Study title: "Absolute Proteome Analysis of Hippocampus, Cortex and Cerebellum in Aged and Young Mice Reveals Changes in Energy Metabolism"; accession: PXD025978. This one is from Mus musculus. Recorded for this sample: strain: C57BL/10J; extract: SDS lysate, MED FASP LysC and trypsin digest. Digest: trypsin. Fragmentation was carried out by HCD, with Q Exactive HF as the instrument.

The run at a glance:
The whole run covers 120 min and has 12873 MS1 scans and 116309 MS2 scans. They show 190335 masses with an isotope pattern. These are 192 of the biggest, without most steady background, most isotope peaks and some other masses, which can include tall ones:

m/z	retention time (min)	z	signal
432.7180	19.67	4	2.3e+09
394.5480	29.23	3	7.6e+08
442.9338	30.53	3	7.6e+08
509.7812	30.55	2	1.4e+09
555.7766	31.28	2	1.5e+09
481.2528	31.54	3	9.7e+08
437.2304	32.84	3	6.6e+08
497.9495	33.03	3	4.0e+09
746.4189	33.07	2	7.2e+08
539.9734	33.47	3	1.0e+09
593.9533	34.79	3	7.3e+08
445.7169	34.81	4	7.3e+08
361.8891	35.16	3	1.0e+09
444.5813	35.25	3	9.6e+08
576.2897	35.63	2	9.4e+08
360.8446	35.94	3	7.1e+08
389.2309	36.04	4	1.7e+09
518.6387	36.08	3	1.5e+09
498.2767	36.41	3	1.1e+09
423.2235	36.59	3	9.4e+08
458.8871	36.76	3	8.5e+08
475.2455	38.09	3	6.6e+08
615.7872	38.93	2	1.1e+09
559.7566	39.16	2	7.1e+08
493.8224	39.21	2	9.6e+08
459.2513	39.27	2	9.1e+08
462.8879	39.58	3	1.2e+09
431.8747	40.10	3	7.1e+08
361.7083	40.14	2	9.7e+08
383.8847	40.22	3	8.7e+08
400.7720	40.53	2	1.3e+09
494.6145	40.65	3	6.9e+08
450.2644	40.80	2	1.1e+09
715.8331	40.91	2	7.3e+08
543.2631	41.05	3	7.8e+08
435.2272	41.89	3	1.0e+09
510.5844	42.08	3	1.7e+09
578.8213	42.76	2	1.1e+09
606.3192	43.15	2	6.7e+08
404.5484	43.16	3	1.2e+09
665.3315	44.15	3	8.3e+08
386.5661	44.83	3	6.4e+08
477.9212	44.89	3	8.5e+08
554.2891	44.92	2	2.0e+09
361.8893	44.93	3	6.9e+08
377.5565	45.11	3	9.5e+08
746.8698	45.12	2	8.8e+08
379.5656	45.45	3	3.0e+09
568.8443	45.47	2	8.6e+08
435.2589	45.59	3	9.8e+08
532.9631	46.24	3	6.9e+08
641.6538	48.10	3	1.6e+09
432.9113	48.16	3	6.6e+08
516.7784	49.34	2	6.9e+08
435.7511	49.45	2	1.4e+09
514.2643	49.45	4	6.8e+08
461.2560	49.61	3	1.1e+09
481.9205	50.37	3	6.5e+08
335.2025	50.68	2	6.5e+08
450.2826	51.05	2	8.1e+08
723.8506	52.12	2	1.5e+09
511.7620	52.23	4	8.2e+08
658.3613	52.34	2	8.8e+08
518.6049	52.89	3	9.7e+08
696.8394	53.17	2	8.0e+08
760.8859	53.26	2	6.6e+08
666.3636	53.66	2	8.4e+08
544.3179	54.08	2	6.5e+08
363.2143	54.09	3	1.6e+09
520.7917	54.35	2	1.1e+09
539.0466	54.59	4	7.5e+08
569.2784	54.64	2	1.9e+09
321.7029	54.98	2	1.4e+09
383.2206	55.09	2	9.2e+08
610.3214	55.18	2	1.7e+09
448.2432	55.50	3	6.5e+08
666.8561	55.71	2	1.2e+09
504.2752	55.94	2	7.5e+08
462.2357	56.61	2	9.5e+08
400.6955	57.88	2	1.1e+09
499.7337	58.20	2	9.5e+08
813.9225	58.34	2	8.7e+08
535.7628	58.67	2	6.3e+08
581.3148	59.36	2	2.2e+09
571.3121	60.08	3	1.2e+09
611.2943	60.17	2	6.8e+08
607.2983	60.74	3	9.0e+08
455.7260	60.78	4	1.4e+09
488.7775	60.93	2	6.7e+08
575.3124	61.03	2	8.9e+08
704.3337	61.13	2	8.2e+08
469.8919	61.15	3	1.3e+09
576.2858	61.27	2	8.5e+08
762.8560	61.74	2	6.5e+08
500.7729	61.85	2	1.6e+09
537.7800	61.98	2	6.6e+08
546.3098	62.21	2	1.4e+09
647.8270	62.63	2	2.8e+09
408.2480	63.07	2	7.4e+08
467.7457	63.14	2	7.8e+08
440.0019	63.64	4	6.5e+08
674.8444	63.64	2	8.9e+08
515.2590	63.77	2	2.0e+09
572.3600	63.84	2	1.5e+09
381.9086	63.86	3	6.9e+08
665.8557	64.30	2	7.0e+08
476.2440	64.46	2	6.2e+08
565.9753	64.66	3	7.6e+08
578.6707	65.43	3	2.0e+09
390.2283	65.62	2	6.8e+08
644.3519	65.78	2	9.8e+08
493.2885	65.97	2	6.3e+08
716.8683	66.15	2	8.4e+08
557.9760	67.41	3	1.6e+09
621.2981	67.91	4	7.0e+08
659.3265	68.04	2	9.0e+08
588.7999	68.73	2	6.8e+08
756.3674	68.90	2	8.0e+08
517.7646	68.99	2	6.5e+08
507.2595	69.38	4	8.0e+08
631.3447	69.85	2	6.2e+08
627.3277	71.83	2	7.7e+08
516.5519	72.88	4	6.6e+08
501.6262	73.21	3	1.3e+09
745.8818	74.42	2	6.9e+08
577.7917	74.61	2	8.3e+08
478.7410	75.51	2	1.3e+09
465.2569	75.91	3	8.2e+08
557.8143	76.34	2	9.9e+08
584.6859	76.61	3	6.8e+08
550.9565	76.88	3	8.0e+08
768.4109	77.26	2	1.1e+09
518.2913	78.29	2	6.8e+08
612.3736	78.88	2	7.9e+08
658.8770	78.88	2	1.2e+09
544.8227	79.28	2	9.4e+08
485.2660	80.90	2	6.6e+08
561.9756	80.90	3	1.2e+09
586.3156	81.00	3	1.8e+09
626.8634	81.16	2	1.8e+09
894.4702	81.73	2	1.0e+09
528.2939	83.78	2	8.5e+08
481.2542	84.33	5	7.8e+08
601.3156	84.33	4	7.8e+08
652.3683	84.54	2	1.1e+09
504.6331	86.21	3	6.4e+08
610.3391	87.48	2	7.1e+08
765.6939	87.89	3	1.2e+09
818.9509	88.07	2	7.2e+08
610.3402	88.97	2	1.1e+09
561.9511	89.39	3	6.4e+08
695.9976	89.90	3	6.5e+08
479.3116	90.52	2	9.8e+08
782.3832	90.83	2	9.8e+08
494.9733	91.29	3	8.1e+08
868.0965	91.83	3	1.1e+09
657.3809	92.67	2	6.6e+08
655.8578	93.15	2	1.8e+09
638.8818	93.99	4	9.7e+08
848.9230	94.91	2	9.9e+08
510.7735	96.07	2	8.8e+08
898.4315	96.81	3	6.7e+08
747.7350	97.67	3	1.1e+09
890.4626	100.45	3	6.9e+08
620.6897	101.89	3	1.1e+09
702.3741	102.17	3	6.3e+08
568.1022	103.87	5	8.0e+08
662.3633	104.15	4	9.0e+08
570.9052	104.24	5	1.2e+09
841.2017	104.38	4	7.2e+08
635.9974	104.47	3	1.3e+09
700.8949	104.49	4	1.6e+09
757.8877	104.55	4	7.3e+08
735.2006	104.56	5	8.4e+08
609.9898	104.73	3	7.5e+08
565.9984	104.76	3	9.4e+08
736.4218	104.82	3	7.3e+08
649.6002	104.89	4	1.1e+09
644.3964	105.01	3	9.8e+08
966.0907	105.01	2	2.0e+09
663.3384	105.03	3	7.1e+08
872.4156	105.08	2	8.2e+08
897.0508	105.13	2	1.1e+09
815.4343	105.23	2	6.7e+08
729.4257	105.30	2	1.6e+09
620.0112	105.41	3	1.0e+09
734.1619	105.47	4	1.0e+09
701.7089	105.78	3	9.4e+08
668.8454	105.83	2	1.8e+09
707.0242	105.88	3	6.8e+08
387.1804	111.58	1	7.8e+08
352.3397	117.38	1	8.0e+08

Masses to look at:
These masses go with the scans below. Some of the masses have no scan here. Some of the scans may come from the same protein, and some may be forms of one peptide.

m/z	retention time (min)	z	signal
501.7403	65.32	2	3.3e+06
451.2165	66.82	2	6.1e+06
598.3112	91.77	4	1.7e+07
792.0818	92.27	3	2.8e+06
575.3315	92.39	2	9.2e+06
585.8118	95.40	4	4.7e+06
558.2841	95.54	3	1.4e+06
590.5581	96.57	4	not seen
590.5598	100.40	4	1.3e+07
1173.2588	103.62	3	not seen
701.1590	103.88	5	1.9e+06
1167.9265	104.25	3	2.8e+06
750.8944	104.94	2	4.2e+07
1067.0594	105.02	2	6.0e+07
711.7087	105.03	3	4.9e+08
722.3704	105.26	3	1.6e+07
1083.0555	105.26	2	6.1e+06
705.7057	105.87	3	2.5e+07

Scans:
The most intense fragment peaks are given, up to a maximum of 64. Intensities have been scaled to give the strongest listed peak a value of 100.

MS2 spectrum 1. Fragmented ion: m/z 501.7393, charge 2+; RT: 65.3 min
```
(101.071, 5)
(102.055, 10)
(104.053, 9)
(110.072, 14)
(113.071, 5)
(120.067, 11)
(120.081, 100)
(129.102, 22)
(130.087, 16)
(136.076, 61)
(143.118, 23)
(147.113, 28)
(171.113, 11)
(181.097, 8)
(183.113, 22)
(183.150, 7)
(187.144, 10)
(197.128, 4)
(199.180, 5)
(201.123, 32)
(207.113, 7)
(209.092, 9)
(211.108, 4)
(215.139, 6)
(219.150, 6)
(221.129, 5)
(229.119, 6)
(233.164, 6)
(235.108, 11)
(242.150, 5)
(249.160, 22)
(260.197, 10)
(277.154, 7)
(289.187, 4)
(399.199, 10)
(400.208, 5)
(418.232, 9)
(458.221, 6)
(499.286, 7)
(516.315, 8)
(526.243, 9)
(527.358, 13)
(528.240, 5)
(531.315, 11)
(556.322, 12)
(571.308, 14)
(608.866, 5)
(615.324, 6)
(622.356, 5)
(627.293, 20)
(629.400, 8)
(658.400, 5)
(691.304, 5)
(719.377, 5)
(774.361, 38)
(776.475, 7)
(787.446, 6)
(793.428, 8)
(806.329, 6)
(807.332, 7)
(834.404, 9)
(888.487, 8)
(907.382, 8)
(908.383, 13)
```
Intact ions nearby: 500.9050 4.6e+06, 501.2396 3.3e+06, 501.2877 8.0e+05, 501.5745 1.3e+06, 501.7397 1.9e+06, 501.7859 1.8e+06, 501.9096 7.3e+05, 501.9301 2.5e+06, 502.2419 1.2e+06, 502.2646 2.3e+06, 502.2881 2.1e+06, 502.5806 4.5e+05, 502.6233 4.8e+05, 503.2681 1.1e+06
Ranked matches:
#1 EVFTRFCT - very high
Protein: Creatine kinase B-type (Ckb, Q04447)
Peak labels:
102.055  a1
120.067  y1
120.081  immonium F
201.123  a2
211.108  b2-H2O
229.119  b2
526.243  y4
615.324  b5-H2O
627.293  y5
774.361  y6

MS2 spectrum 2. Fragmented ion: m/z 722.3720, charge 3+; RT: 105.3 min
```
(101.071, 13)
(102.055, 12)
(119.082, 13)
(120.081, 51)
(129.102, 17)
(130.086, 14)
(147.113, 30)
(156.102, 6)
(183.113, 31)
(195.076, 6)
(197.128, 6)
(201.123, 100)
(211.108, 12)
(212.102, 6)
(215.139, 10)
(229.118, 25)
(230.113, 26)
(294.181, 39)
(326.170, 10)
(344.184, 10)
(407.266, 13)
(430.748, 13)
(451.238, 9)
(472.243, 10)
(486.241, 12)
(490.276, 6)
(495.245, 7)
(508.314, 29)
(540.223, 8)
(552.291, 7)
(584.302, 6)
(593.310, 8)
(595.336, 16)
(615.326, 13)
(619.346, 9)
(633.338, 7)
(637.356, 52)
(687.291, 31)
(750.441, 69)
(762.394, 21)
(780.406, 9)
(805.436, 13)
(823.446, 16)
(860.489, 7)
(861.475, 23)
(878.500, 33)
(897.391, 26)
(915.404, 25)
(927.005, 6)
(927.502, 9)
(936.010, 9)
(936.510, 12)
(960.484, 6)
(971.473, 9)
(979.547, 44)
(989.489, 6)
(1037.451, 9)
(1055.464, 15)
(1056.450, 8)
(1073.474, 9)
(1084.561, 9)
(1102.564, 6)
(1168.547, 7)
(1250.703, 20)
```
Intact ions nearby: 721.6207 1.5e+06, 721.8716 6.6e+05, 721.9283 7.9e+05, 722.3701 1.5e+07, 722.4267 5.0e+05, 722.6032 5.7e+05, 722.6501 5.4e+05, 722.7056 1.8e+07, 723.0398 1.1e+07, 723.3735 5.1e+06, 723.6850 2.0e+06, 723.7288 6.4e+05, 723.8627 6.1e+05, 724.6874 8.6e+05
Ranked matches:
#1 EVFTRFC(+31.99)TGLTQIETLFK - high
Protein: Creatine kinase B-type (Ckb, Q04447)
Peak labels:
101.071  immonium Q
102.055  a1
120.081  immonium F
129.102  y1-H2O
130.086  y1-NH3
147.113  y1
197.128  int LT-H2O
201.123  a2
211.108  b2-H2O
212.102  int TQ-H2O
215.139  int LT
229.118  b2
230.113  int TQ
294.181  y2
326.170  int IET-H2O
344.184  int IET
407.266  y3
430.748  y7-H2O(2+)
472.243  int TQIE
490.276  y8(2+)
508.314  y4
540.223  int TRFC(+31.99)
552.291  int FTRF
615.326  b5-H2O
619.346  y5-H2O
633.338  b5
637.356  y5
750.441  y6
762.394  b6-H2O
780.406  b6
860.489  y7-H2O
861.475  y7-NH3
878.500  y7
897.391  b7-H2O
915.404  b7
960.484  y16-NH3(2+)
979.547  y8
1055.464  b9-H2O
1056.450  b9-NH3
1073.474  b9
1168.547  b10-H2O
1250.703  y11

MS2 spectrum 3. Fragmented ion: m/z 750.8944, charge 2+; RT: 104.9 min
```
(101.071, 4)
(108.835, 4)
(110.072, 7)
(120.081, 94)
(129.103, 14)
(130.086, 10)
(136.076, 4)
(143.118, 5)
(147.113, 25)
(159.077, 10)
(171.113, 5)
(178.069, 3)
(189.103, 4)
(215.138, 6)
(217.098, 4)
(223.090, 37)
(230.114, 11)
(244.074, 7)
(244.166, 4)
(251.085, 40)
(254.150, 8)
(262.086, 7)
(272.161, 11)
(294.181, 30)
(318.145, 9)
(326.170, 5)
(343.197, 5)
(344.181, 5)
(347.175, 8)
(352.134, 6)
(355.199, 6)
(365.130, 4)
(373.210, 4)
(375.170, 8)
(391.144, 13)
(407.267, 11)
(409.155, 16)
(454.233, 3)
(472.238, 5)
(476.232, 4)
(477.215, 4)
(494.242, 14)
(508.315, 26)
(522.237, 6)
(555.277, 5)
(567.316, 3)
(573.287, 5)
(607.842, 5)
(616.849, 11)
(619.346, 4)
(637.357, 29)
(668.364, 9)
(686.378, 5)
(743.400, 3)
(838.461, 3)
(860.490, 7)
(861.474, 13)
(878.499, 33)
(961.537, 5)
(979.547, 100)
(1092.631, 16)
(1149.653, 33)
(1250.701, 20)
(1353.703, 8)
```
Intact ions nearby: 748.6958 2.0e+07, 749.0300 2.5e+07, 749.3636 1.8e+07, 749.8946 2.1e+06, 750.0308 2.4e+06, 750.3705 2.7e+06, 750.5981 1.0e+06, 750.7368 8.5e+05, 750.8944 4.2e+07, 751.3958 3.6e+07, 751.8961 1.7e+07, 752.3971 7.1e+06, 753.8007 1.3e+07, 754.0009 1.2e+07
Compared with scan 2, the neutral mass is about 664.32 Da lighter. Recurring here: scan 2's y1, y2, y3, y4, y5, y7, y8 and y11. Shifted by that mass: scan 2's b7 to 251.085 (b2 here), b9 to 409.155 (b4 here).
Ranked matches:
#1 FCTGLTQIETLFK - very high
Protein: Creatine kinase B-type (Ckb, Q04447)
Peak labels:
101.071  immonium Q
120.081  immonium F
129.103  y1-H2O
130.086  y1-NH3
143.118  int GL-CO
147.113  y1
159.077  int TG
171.113  int GL
215.138  int LT
223.090  a2
230.114  int TQ
244.074  int CTG-H2O
251.085  b2
254.150  int TGL-H2O
262.086  int CTG
272.161  int TGL
294.181  y2
326.170  int IET-H2O
343.197  int LTQ
344.181  int IET
352.134  b3
373.210  int TGLT
375.170  int CTGL
391.144  b4-H2O
407.267  y3
409.155  b4
472.238  int TQIE
494.242  a5
508.315  y4
522.237  b5
616.849  y11-H2O(2+)
619.346  y5-H2O
637.357  y5
860.490  y7-H2O
861.474  y7-NH3
878.499  y7
961.537  y8-H2O
979.547  y8
1092.631  y9
1149.653  y10
1250.701  y11
1353.703  y12

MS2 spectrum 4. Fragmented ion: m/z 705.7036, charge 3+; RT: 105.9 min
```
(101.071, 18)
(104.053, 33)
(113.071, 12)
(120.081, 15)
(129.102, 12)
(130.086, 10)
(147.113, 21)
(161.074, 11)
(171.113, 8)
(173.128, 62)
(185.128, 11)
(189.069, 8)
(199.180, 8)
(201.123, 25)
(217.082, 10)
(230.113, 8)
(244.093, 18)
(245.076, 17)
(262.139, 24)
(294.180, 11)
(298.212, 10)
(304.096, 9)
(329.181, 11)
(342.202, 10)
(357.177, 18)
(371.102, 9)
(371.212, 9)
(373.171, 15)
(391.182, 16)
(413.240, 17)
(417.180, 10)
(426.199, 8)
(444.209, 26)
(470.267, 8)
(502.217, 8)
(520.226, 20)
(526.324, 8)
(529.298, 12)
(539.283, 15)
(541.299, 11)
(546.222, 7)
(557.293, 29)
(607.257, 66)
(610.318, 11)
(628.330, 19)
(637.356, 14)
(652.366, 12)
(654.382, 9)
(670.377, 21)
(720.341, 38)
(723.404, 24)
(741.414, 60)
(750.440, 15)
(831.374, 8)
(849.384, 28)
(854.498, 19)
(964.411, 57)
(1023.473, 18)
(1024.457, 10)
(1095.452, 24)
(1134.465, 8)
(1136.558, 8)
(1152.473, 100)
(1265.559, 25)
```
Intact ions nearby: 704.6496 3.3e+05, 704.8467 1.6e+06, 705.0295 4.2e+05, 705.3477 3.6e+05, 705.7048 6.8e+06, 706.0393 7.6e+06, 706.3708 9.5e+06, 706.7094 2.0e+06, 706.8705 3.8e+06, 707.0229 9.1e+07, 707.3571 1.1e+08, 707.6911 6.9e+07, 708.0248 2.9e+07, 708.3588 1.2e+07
Ranked matches:
#1 EVFTRFCTGLT(-18.01)QIETLFK - very low
#2 EVFT(-18.01)RFCTGLTQIETLFK - very low
#3 EVFTRFCT(-18.01)GLTQIETLFK - very low
#4 E(-18.01)VFTRFCTGLTQIETLFK - very low
Too few site-determining ions to place the modification firmly.
Protein: Creatine kinase B-type (Ckb, Q04447), if the peptide is right
Peak labels, assuming the first:
101.071  immonium Q
120.081  immonium F
129.102  y1-H2O
130.086  y1-NH3
147.113  y1
201.123  a2
294.180  y2
529.298  y9-NH3(2+)
637.356  y5
750.440  y6
1023.473  b9-H2O
1024.457  b9-NH3
1136.558  b10-H2O

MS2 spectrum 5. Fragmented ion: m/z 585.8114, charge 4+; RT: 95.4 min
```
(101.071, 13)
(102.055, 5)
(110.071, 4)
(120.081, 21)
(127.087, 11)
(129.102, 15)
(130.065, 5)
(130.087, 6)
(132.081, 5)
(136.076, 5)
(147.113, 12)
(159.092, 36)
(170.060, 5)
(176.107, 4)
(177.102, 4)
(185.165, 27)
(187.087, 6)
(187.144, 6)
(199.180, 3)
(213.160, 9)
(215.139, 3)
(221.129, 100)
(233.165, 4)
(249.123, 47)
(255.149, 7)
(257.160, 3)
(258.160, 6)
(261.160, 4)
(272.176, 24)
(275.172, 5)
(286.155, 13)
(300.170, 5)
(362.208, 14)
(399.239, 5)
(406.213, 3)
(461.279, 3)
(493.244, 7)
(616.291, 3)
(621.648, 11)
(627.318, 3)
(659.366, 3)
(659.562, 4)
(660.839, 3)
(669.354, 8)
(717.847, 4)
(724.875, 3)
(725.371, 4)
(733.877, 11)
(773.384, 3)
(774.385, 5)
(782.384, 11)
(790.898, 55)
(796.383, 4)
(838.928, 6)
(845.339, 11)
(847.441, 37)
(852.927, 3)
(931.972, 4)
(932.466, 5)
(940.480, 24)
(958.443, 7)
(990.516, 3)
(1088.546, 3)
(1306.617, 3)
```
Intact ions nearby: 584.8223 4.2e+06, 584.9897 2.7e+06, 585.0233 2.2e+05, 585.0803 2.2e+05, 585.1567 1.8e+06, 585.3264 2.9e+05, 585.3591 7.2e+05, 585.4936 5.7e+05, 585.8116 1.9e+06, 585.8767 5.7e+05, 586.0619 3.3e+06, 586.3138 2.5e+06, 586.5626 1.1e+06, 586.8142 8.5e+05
Ranked matches:
#1 TFLVWINEED(-18.01)HLRVISMQK - low
#2 TFLVWINEE(-18.01)DHLRVISMQK - very low
Too few site-determining ions to place the modification firmly.
Protein: Creatine kinase B-type (Ckb, Q04447), if the peptide is right
Peak labels, assuming the first:
101.071  immonium Q
102.055  immonium E
110.071  immonium H
120.081  immonium F
129.102  y1-H2O
130.087  y1-NH3
147.113  y1
159.092  immonium W
185.165  int LV-CO
213.160  int LV
221.129  a2
233.165  int FL-CO
249.123  b2
257.160  y2-H2O
258.160  int VW-CO
261.160  int FL
272.176  int WI-CO
275.172  y2
286.155  int VW
300.170  int WI
362.208  b3
399.239  int LVW
406.213  y3
461.279  b4
493.244  y4
627.318  y15(3+)
660.839  y11-NH3(2+)
669.354  y11(2+)
724.875  y12-H2O(2+)
725.371  y12-H2O(2+) iso1
733.877  y12(2+)
782.384  y13-NH3(2+)
790.898  y13(2+)
838.928  y14-NH3(2+)
847.441  y14(2+)
931.972  y15-NH3(2+)
932.466  y15-NH3(2+) iso1
940.480  y15(2+)
1088.546  b18-H2O(2+)

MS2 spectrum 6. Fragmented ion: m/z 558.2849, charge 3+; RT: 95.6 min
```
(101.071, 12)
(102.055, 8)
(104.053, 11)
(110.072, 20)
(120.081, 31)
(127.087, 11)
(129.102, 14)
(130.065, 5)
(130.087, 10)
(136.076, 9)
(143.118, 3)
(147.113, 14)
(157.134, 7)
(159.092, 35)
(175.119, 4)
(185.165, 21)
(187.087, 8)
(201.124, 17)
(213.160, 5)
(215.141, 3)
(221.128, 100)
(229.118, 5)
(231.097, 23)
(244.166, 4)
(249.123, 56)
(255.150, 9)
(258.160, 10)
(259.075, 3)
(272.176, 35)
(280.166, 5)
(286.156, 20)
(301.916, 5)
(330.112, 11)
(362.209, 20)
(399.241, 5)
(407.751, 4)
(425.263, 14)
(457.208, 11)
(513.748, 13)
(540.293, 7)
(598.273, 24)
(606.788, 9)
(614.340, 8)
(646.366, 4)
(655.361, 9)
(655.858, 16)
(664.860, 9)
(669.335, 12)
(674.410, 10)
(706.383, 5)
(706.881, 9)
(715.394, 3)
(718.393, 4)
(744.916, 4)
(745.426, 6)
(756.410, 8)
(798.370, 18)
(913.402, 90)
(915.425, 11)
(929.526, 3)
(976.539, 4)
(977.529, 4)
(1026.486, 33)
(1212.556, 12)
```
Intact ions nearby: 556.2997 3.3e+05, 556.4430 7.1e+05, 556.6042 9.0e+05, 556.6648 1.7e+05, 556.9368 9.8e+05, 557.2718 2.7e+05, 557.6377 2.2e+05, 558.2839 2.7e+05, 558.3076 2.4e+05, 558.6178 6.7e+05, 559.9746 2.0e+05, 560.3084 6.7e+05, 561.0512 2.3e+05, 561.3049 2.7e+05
Ranked matches:
#1 TFLVWIN(+0.98)EEDHLR - very high
Protein: Creatine kinase B-type (Ckb, Q04447)
Peak labels:
102.055  immonium E
110.072  immonium H
120.081  immonium F
159.092  immonium W
175.119  y1
185.165  int LV-CO
201.124  int IN(+0.98)-CO
213.160  int LV
221.128  a2
229.118  int IN(+0.98)
249.123  b2
258.160  int VW-CO
286.156  int VW
362.209  b3
399.241  int LVW
425.263  y3
457.208  y7(2+)
513.748  y8(2+)
540.293  y4
598.273  y9-NH3(2+)
606.788  y9(2+)
669.335  y5
798.370  y6
913.402  y7
1026.486  y8
1212.556  y9

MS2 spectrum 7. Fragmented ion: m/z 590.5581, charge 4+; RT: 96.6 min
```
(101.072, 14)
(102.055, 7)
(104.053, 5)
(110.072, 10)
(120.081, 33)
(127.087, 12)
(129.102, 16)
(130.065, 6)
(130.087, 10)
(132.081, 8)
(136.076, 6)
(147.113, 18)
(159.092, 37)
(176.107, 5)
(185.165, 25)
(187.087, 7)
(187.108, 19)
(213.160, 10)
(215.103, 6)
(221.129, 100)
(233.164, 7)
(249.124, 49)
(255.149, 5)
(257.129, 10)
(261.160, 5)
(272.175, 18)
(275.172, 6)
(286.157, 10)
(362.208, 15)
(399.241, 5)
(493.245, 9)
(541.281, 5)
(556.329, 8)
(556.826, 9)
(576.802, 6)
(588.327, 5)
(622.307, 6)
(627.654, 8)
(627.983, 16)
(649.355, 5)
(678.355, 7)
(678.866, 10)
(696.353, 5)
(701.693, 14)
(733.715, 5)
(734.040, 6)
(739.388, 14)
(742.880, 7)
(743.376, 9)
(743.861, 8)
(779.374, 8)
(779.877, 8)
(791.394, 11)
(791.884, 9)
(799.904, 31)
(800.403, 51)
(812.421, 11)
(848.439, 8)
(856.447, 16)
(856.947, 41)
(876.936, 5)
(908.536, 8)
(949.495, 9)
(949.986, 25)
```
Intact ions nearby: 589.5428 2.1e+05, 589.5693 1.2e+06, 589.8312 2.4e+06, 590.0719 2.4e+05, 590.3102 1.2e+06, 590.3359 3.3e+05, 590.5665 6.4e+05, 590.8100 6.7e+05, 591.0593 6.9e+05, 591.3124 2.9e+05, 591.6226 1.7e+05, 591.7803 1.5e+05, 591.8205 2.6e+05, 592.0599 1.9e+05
Relative to scan 6, the neutral mass is about 686.37 Da heavier. The peaks in common include that scan's b2 and b3. Moved by the same mass, divided by the ion's charge: scan 6's y7(2+) to 800.403 (y13(2+) here), y9(2+) to 949.986 (y15(2+) here).
Ranked matches:
#1 TFLVWIN(+0.98)EEDHLRVISMQK - moderate
#2 TFLVWINEEDHLRVISMQK isolated at M+1 - very low
The 1 Da shift has two readings: isotope or deamidation.
Protein: Creatine kinase B-type (Ckb, Q04447)
Peak labels, assuming the first:
101.072  immonium Q
102.055  immonium E
104.053  immonium M
110.072  immonium H
120.081  immonium F
129.102  y1-H2O
130.087  y1-NH3
147.113  y1
159.092  immonium W
185.165  int LV-CO
213.160  int LV
221.129  a2
233.164  int FL-CO
249.124  b2
261.160  int FL
275.172  y2
286.157  int VW
362.208  b3
399.241  int LVW
493.245  y4
556.329  y9(2+)
556.826  y9(2+) iso1
678.355  y11(2+)
742.880  y12(2+)
743.376  y12(2+) iso1
791.394  y13-H2O(2+)
791.884  y13-NH3(2+)
800.403  y13(2+)
949.986  y15(2+)

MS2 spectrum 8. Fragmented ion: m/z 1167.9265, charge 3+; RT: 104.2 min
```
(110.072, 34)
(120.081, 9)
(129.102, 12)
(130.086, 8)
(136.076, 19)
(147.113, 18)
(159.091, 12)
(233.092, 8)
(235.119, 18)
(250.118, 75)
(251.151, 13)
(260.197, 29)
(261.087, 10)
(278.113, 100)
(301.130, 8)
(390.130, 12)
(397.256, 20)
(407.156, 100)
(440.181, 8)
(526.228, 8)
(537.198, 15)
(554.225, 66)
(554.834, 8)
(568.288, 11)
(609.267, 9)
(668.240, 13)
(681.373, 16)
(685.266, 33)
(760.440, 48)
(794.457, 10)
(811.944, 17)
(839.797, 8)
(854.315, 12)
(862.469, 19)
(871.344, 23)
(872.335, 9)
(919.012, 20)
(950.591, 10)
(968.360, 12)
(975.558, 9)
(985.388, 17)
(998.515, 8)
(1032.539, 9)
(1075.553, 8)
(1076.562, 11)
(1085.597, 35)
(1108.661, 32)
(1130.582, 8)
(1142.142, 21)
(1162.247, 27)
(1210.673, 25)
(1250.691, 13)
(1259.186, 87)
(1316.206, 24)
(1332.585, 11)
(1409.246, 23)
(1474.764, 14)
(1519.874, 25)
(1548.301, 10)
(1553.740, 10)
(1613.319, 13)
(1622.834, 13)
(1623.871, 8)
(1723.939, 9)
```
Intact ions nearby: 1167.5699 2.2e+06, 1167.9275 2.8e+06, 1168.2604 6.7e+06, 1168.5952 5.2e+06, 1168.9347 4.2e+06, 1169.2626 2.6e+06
Ranked matches:
#1 NYEFMWNPHLGYILTCPSNLGTGLRAGVHIK - very high
Protein: Creatine kinase B-type (Ckb, Q04447)
Peak labels:
110.072  immonium H
120.081  immonium F
129.102  y1-H2O
130.086  y1-NH3
136.076  immonium Y
147.113  y1
159.091  immonium W
235.119  int PH
250.118  a2
251.151  int HL
260.197  y2
261.087  b2-NH3
278.113  b2
301.130  int WN
390.130  b3-NH3
397.256  y3
407.156  b3
440.181  int YEF
526.228  a4
537.198  b4-NH3
554.225  b4
554.834  y11(2+)
568.288  int PHLGY
668.240  b5-NH3
681.373  int PHLGYI
685.266  b5
760.440  y15(2+)
811.944  y16(2+)
854.315  b6-NH3
862.469  y17(2+)
871.344  b6
919.012  y18(2+)
950.591  y9
968.360  b7-NH3
975.558  y19(2+)
985.388  b7
1032.539  y28(3+)
1075.553  y29(3+)
1085.597  y21(2+)
1108.661  y11
1142.142  y22(2+)
1162.247  precursor-NH3(3+)
1210.673  y23(2+)
1250.691  y24-NH3(2+)
1259.186  y24(2+)
1316.206  y25(2+)
1332.585  b10
1409.246  y26(2+)
1474.764  y27(2+)
1519.874  y15
1548.301  y28(2+)
1723.939  y17

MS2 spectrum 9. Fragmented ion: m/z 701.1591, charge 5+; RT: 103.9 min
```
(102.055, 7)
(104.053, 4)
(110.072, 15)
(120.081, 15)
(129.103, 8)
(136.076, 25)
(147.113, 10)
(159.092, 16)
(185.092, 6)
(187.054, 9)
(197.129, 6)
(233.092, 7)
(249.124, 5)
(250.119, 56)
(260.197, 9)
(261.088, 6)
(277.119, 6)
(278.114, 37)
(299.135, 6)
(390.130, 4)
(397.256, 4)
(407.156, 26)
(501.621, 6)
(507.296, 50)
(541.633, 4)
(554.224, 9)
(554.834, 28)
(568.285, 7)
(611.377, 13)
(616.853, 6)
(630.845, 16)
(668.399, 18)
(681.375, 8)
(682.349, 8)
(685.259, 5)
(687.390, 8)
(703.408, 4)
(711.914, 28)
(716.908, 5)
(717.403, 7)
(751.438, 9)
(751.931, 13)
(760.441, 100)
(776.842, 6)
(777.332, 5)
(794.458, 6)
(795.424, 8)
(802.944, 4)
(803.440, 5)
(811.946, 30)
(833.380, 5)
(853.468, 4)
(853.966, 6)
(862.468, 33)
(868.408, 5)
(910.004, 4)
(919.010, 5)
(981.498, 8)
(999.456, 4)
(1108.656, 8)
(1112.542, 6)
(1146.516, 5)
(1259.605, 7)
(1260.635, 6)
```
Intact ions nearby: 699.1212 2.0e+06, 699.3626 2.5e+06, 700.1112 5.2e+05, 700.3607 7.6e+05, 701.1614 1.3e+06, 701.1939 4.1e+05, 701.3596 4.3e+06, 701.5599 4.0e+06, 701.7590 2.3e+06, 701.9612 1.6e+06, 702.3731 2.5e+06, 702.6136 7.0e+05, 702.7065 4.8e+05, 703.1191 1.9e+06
The same neutral mass as scan 8, at another charge and at about the same time. The peaks in common include that scan's y2, y3, y11, y11(2+), y15(2+), y16(2+), y17(2+) and y18(2+).
Ranked matches:
#1 NYEFMWNPHLGYILTCPSNLGTGLRAGVHIK - very high
Protein: Creatine kinase B-type (Ckb, Q04447)
Peak labels:
102.055  immonium E
104.053  immonium M
110.072  immonium H
120.081  immonium F
129.103  y1-H2O
136.076  immonium Y
147.113  y1
159.092  immonium W
185.092  int PS
249.124  int EF-CO
250.119  a2
260.197  y2
261.088  b2-NH3
277.119  int EF
278.114  b2
299.135  int PSN
390.130  b3-NH3
397.256  y3
407.156  b3
507.296  y15(3+)
541.633  y16(3+)
554.224  b4
554.834  y11(2+)
568.285  int PHLGY
611.377  y12(2+)
668.399  y13(2+)
681.375  int PHLGYI
711.914  y14(2+)
751.438  y15-H2O(2+)
751.931  y15-NH3(2+)
760.441  y15(2+)
776.842  b12(2+)
802.944  y16-H2O(2+)
803.440  y16-H2O(2+) iso1
811.946  y16(2+)
833.380  b13(2+)
853.468  y17-H2O(2+)
853.966  y17-H2O(2+) iso1
862.468  y17(2+)
910.004  y18-H2O(2+)
919.010  y18(2+)
1108.656  y11

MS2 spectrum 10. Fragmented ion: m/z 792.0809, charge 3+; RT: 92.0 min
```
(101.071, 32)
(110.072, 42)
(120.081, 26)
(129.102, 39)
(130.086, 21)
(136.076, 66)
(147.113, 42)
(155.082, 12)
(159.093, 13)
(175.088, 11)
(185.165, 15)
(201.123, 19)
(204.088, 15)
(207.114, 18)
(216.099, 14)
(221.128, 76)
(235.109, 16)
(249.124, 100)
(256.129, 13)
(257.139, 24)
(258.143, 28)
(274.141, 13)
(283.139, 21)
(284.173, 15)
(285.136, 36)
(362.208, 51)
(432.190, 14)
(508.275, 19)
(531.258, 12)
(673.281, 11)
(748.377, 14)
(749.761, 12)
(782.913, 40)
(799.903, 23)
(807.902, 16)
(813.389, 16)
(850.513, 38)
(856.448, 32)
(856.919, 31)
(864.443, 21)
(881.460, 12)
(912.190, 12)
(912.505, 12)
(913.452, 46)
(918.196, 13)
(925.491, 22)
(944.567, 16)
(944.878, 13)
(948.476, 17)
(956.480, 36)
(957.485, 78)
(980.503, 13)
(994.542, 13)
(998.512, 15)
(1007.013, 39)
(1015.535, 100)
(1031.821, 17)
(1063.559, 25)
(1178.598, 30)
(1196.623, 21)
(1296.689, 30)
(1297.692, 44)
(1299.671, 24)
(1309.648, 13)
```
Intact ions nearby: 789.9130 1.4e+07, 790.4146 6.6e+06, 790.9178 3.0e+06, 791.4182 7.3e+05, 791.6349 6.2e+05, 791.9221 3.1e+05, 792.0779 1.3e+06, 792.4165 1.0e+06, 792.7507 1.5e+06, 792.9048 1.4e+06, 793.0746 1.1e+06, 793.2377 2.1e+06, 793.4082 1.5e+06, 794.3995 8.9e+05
Ranked matches:
#1 TFLVWINEEDHLRVISM(+15.99)QK - very low
#2 TFLVW(+15.99)INEEDHLRVISMQK - very low
Too few site-determining ions to place the modification firmly.
Protein: Creatine kinase B-type (Ckb, Q04447), if the peptide is right
Peak labels, assuming the first:
101.071  immonium Q
110.072  immonium H
120.081  immonium F
129.102  y1-H2O
130.086  y1-NH3
147.113  y1
159.093  immonium W
221.128  a2
249.124  b2
258.143  y2-NH3
362.208  b3
807.902  y13(2+)
864.443  y14(2+)
948.476  y15-H2O(2+)
957.485  y15(2+)
998.512  y16-NH3(2+)
1007.013  y16(2+)
1063.559  y17(2+)

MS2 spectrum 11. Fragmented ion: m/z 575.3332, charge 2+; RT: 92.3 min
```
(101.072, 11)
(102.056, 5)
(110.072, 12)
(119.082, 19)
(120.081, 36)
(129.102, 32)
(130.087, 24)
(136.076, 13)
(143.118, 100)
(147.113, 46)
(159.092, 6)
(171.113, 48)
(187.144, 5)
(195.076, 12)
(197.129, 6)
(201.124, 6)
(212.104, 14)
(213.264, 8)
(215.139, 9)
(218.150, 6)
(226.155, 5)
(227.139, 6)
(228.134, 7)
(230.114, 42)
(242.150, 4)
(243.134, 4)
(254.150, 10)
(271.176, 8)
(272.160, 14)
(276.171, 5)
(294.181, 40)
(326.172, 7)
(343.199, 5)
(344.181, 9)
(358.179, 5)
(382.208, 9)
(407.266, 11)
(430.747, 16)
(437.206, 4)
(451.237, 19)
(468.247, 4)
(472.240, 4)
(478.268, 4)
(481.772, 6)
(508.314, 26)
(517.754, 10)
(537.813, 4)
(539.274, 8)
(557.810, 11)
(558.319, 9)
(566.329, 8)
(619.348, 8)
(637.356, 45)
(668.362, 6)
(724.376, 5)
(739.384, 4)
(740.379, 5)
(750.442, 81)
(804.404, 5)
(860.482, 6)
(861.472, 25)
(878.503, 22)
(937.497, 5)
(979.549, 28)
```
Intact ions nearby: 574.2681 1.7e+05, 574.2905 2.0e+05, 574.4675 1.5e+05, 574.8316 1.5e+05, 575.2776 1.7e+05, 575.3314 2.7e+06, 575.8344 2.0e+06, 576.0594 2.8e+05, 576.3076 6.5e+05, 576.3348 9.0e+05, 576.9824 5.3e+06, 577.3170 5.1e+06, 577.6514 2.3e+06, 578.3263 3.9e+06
Relative to scan 3, the neutral mass is about 351.12 Da lighter. Recurring here: scan 3's y1, y2, y3, y4, y5, y7 and y8. Shifted by that mass: scan 3's b5 to 171.113 (b2 here).
Ranked matches:
#1 GLTQIETLFK - very high
Protein: Creatine kinase B-type (Ckb, Q04447)
Peak labels:
101.072  immonium Q
102.056  immonium E
120.081  immonium F
129.102  y1-H2O
130.087  y1-NH3
143.118  a2
147.113  y1
171.113  b2
187.144  int LT-CO
197.129  int LT-H2O
212.104  int TQ-H2O
215.139  int LT
230.114  int TQ
242.150  int QI
243.134  int IE
254.150  b3-H2O
272.160  b3
276.171  y2-H2O
294.181  y2
326.172  int IET-H2O
343.199  int LTQ
344.181  int IET
382.208  b4-H2O
407.266  y3
430.747  y7-H2O(2+)
472.240  int TQIE
508.314  y4
537.813  y9-H2O(2+)
566.329  precursor-H2O(2+)
619.348  y5-H2O
637.356  y5
750.442  y6
860.482  y7-H2O
861.472  y7-NH3
878.503  y7
979.549  y8

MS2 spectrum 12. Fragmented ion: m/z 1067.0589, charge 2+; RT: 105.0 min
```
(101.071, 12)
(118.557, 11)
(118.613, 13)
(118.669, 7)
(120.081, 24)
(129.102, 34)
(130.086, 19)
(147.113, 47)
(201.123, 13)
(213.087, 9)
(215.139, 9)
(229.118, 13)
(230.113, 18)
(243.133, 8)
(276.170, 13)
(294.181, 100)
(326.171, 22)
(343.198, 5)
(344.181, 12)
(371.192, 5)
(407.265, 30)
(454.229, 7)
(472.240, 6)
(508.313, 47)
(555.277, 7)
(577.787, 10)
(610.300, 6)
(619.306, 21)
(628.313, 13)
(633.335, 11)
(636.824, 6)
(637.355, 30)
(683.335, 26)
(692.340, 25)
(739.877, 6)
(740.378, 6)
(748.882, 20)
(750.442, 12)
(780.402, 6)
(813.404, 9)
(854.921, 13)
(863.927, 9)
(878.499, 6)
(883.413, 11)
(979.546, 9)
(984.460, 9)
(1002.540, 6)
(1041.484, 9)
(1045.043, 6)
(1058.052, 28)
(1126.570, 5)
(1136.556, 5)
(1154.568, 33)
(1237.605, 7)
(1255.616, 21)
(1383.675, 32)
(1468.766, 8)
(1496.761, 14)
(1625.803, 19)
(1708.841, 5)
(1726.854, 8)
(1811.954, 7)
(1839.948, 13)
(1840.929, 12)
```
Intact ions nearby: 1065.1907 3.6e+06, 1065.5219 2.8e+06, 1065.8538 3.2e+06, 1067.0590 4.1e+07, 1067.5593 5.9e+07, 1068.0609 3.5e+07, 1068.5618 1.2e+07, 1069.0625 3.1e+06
Against scan 2, this peptide measures about 31.99 Da lighter. Shared peaks include that scan's y1, y2, y3, y4, y5, y6, y7 and y8. Moved by the same mass: scan 2's b7 to 883.413, b9 to 1041.484.
Ranked matches:
#1 EVFTRFCTGLTQIETLFK - very high
Protein: Creatine kinase B-type (Ckb, Q04447)
Peak labels:
101.071  immonium Q
120.081  immonium F
129.102  y1-H2O
130.086  y1-NH3
147.113  y1
201.123  a2
215.139  int LT
229.118  b2
230.113  int TQ
243.133  int IE
276.170  y2-H2O
294.181  y2
326.171  int IET-H2O
343.198  int LTQ
344.181  int IET
371.192  int QIE
407.265  y3
472.240  int TQIE
508.313  y4
577.787  b10(2+)
619.306  b11-H2O(2+)
628.313  b11(2+)
633.335  b5
637.355  y5
683.335  b12-H2O(2+)
692.340  b12(2+)
739.877  b13-H2O(2+)
740.378  b13-H2O(2+) iso1
748.882  b13(2+)
750.442  y6
780.402  b6
813.404  b14(2+)
854.921  b15-H2O(2+)
863.927  b15(2+)
878.499  y7
883.413  b7
979.546  y8
984.460  b8
1002.540  y17(2+)
1041.484  b9
1058.052  precursor-H2O(2+)
1126.570  a10
1136.556  b10-H2O
1154.568  b10
1237.605  b11-H2O
1255.616  b11
1383.675  b12
1468.766  a13
1496.761  b13
1625.803  b14
1708.841  b15-H2O
1726.854  b15

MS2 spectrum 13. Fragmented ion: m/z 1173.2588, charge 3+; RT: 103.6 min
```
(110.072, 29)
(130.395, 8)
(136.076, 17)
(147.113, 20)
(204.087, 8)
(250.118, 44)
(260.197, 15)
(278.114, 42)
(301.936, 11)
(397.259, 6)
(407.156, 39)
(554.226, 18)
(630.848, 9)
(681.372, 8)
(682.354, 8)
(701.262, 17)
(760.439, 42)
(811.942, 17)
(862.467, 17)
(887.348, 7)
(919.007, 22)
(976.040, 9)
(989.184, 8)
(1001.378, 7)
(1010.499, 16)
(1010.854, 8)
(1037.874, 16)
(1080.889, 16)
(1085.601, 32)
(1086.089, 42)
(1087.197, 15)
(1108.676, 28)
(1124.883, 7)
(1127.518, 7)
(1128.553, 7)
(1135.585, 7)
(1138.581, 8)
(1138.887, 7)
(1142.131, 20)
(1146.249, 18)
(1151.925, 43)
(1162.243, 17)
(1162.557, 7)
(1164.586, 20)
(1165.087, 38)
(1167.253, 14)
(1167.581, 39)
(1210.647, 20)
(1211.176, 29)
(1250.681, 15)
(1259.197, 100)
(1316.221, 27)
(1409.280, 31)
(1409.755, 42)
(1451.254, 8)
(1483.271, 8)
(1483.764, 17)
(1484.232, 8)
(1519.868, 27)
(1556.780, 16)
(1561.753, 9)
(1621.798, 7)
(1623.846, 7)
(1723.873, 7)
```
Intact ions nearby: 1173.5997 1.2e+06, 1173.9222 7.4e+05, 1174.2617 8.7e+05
Relative to scan 9, this peptide measures about 16.00 Da heavier. Recurring here: scan 9's y1, y2, y3, y11, y15(2+), y16(2+), y17(2+) and y18(2+).
Ranked matches:
#1 NYEFM(+15.99)WNPHLGYILTCPSNLGTGLRAGVHIK - very high
Protein: Creatine kinase B-type (Ckb, Q04447)
Peak labels:
110.072  immonium H
136.076  immonium Y
147.113  y1
250.118  a2
260.197  y2
278.114  b2
397.259  y3
407.156  b3
554.226  b4
681.372  int PHLGYI
701.262  b5
760.439  y15(2+)
811.942  y16(2+)
862.467  y17(2+)
887.348  b6
919.007  y18(2+)
1001.378  b7
1037.874  y28(3+)
1080.889  y29(3+)
1085.601  y21(2+)
1108.676  y11
1142.131  y22(2+)
1151.925  precursor-CH4SO(3+)
1167.253  precursor-H2O(3+)
1167.581  precursor-NH3(3+)
1210.647  y23(2+)
1250.681  y24-NH3(2+)
1259.197  y24(2+)
1316.221  y25(2+)
1409.280  y26(2+)
1519.868  y15

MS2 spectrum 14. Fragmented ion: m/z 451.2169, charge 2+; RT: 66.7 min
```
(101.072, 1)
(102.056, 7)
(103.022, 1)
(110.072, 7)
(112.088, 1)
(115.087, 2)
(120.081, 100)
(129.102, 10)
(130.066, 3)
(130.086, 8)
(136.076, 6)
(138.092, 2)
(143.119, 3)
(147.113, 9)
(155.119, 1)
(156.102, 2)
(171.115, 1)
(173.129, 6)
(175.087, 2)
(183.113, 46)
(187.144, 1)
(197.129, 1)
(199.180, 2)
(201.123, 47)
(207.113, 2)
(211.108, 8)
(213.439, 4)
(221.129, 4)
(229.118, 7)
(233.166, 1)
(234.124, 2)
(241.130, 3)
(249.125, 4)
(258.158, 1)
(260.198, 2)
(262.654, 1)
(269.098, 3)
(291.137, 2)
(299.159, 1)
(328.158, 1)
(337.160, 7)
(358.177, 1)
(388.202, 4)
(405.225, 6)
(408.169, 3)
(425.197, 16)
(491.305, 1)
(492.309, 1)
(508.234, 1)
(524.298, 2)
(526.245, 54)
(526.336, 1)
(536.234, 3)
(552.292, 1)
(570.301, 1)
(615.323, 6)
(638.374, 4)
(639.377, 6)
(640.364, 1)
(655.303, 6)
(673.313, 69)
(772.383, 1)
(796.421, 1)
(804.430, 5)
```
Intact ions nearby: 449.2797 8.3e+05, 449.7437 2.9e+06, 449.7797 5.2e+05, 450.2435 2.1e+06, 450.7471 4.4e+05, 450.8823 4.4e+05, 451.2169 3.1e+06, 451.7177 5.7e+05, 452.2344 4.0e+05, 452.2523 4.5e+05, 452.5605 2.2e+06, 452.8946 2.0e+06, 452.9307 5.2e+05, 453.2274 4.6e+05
Against scan 1, the neutral mass is about 101.04 Da lighter. The peaks in common include scan 1's b2. Shifted by that mass: that scan's y4 to 425.197 (y3 here), y5 to 526.245 (y4 here), y6 to 673.313 (y5 here).
Ranked matches:
#1 EVFTRFC - very high
Protein: Creatine kinase B-type (Ckb, Q04447)
Peak labels:
102.056  a1
112.088  immonium R-NH3
120.081  immonium F
201.123  a2
211.108  b2-H2O
221.129  int FT-CO
229.118  b2
249.125  int FT
258.158  int TR
269.098  y2
328.158  y5-H2O(2+)
337.160  y5(2+)
358.177  b3-H2O
405.225  int FTR
408.169  y3-NH3
425.197  y3
508.234  y4-H2O
526.245  y4
552.292  int FTRF
615.323  b5-H2O
655.303  y5-H2O
673.313  y5
772.383  y6

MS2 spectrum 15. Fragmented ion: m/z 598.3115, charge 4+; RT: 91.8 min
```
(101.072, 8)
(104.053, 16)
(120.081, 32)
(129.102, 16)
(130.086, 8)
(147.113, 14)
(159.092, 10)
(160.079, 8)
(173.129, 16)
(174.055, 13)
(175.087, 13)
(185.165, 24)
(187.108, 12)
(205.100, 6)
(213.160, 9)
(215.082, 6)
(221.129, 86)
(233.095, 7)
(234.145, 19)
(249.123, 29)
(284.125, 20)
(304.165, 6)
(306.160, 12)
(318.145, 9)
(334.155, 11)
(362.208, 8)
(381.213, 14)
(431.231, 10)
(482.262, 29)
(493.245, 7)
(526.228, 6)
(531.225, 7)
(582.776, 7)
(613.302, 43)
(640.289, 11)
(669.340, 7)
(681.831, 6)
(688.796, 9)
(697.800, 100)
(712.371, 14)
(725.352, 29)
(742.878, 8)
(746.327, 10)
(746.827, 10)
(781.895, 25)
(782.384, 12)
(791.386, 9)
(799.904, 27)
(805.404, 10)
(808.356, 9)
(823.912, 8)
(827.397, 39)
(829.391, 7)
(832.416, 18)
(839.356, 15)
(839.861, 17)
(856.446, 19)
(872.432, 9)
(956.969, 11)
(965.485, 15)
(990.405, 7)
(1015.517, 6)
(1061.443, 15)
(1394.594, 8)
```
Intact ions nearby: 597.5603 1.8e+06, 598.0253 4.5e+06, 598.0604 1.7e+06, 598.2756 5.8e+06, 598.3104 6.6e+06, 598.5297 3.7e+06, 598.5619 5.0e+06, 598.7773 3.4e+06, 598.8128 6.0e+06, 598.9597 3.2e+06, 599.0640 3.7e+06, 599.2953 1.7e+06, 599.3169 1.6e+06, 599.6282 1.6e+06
Ranked matches:
#1 TFLVW(+31.99)INEEDHLRVISMQK - low
Protein: Creatine kinase B-type (Ckb, Q04447), if the peptide is right
Peak labels:
101.072  immonium Q
104.053  immonium M
120.081  immonium F
129.102  y1-H2O
130.086  y1-NH3
147.113  y1
159.092  immonium W
221.129  a2
249.123  b2
362.208  b3
431.231  int LVW(+31.99)
493.245  y4
742.878  y12(2+)
791.386  y13-NH3(2+)
799.904  y13(2+)
856.446  y14(2+)
956.969  y15-NH3(2+)
965.485  y15(2+)

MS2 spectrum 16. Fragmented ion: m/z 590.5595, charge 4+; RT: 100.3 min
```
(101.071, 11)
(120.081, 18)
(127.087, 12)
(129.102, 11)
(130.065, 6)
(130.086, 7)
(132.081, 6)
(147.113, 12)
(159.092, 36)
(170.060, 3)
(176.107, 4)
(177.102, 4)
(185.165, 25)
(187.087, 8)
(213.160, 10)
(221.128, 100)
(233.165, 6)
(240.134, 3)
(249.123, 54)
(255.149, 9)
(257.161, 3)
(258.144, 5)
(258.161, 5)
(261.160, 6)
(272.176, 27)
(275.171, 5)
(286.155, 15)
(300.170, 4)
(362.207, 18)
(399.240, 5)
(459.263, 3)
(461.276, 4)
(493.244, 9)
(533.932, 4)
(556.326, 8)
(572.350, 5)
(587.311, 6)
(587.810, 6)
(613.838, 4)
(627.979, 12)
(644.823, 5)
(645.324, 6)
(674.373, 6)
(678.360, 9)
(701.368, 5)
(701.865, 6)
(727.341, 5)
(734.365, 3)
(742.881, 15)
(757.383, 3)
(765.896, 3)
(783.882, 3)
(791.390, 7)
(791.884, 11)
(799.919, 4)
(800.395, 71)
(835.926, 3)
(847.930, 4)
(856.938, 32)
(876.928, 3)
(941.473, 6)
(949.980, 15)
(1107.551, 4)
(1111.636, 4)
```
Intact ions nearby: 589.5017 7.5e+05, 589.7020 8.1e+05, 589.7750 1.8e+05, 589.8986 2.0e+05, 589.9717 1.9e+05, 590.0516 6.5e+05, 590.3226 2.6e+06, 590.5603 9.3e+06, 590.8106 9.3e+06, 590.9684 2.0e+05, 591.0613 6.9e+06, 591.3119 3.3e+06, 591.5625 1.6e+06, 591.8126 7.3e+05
Relative to scan 6, this peptide measures about 686.38 Da heavier. Shared peaks include that scan's b2 and b3. Moved by the same mass, divided by the ion's charge: scan 6's y3 to 1111.636 (y9 here), y7(2+) to 800.395 (y13(2+) here), y8(2+) to 856.938 (y14(2+) here), y9(2+) to 949.980 (y15(2+) here).
Ranked matches:
#1 TFLVWIN(+0.98)EEDHLRVISMQK - very high
Protein: Creatine kinase B-type (Ckb, Q04447)
Peak labels:
101.071  immonium Q
120.081  immonium F
129.102  y1-H2O
130.086  y1-NH3
147.113  y1
159.092  immonium W
185.165  int LV-CO
213.160  int LV
221.128  a2
233.165  int FL-CO
249.123  b2
257.161  y2-H2O
258.144  y2-NH3
258.161  int VW-CO
261.160  int FL
272.176  int WI-CO
275.171  y2
286.155  int VW
300.170  int WI
362.207  b3
399.240  int LVW
461.276  b4
493.244  y4
533.932  y13(3+)
556.326  y9(2+)
613.838  y10(2+)
678.360  y11(2+)
734.365  y12-NH3(2+)
742.881  y12(2+)
791.390  y13-H2O(2+)
791.884  y13-NH3(2+)
800.395  y13(2+)
847.930  y14-H2O(2+)
856.938  y14(2+)
949.980  y15(2+)
1111.636  y9

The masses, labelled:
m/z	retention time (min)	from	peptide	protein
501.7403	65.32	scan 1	EVFTRFCT	Ckb
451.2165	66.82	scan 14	EVFTRFC	Ckb
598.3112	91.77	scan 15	TFLVW(+31.99)INEEDHLRVISMQK (only a guess)	Ckb, if the peptide is right
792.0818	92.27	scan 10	TFLVWINEEDHLRVISM(+15.99)QK (only a guess)	Ckb, if the peptide is right
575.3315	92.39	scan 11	GLTQIETLFK	Ckb
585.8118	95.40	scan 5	TFLVWINEED(-18.01)HLRVISMQK (uncertain)	Ckb, if the peptide is right
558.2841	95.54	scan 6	TFLVWIN(+0.98)EEDHLR	Ckb
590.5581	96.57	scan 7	TFLVWIN(+0.98)EEDHLRVISMQK (uncertain)	Ckb
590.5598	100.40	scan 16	TFLVWIN(+0.98)EEDHLRVISMQK	Ckb
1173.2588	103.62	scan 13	NYEFM(+15.99)WNPHLGYILTCPSNLGTGLRAGVHIK	Ckb
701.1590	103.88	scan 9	NYEFMWNPHLGYILTCPSNLGTGLRAGVHIK	Ckb
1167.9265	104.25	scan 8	NYEFMWNPHLGYILTCPSNLGTGLRAGVHIK	Ckb
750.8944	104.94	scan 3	FCTGLTQIETLFK	Ckb
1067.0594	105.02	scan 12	EVFTRFCTGLTQIETLFK	Ckb
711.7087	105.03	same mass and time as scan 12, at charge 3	EVFTRFCTGLTQIETLFK	Ckb
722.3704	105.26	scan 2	EVFTRFC(+31.99)TGLTQIETLFK	Ckb
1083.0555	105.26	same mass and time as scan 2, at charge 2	EVFTRFC(+31.99)TGLTQIETLFK	Ckb
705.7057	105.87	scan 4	EVFTRFCTGLT(-18.01)QIETLFK (only a guess)	Ckb, if the peptide is right

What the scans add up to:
- Scans 1, 2, 3, 6, 7, 8, 9, 11, 12, 13, 14 and 16: 8 peptides of Creatine kinase B-type (Ckb, Q04447). These scans cover residues 224-242, 248-265 and 268-298 of its 381 residues. Scans 4, 5, 10 and 15 may belong here too.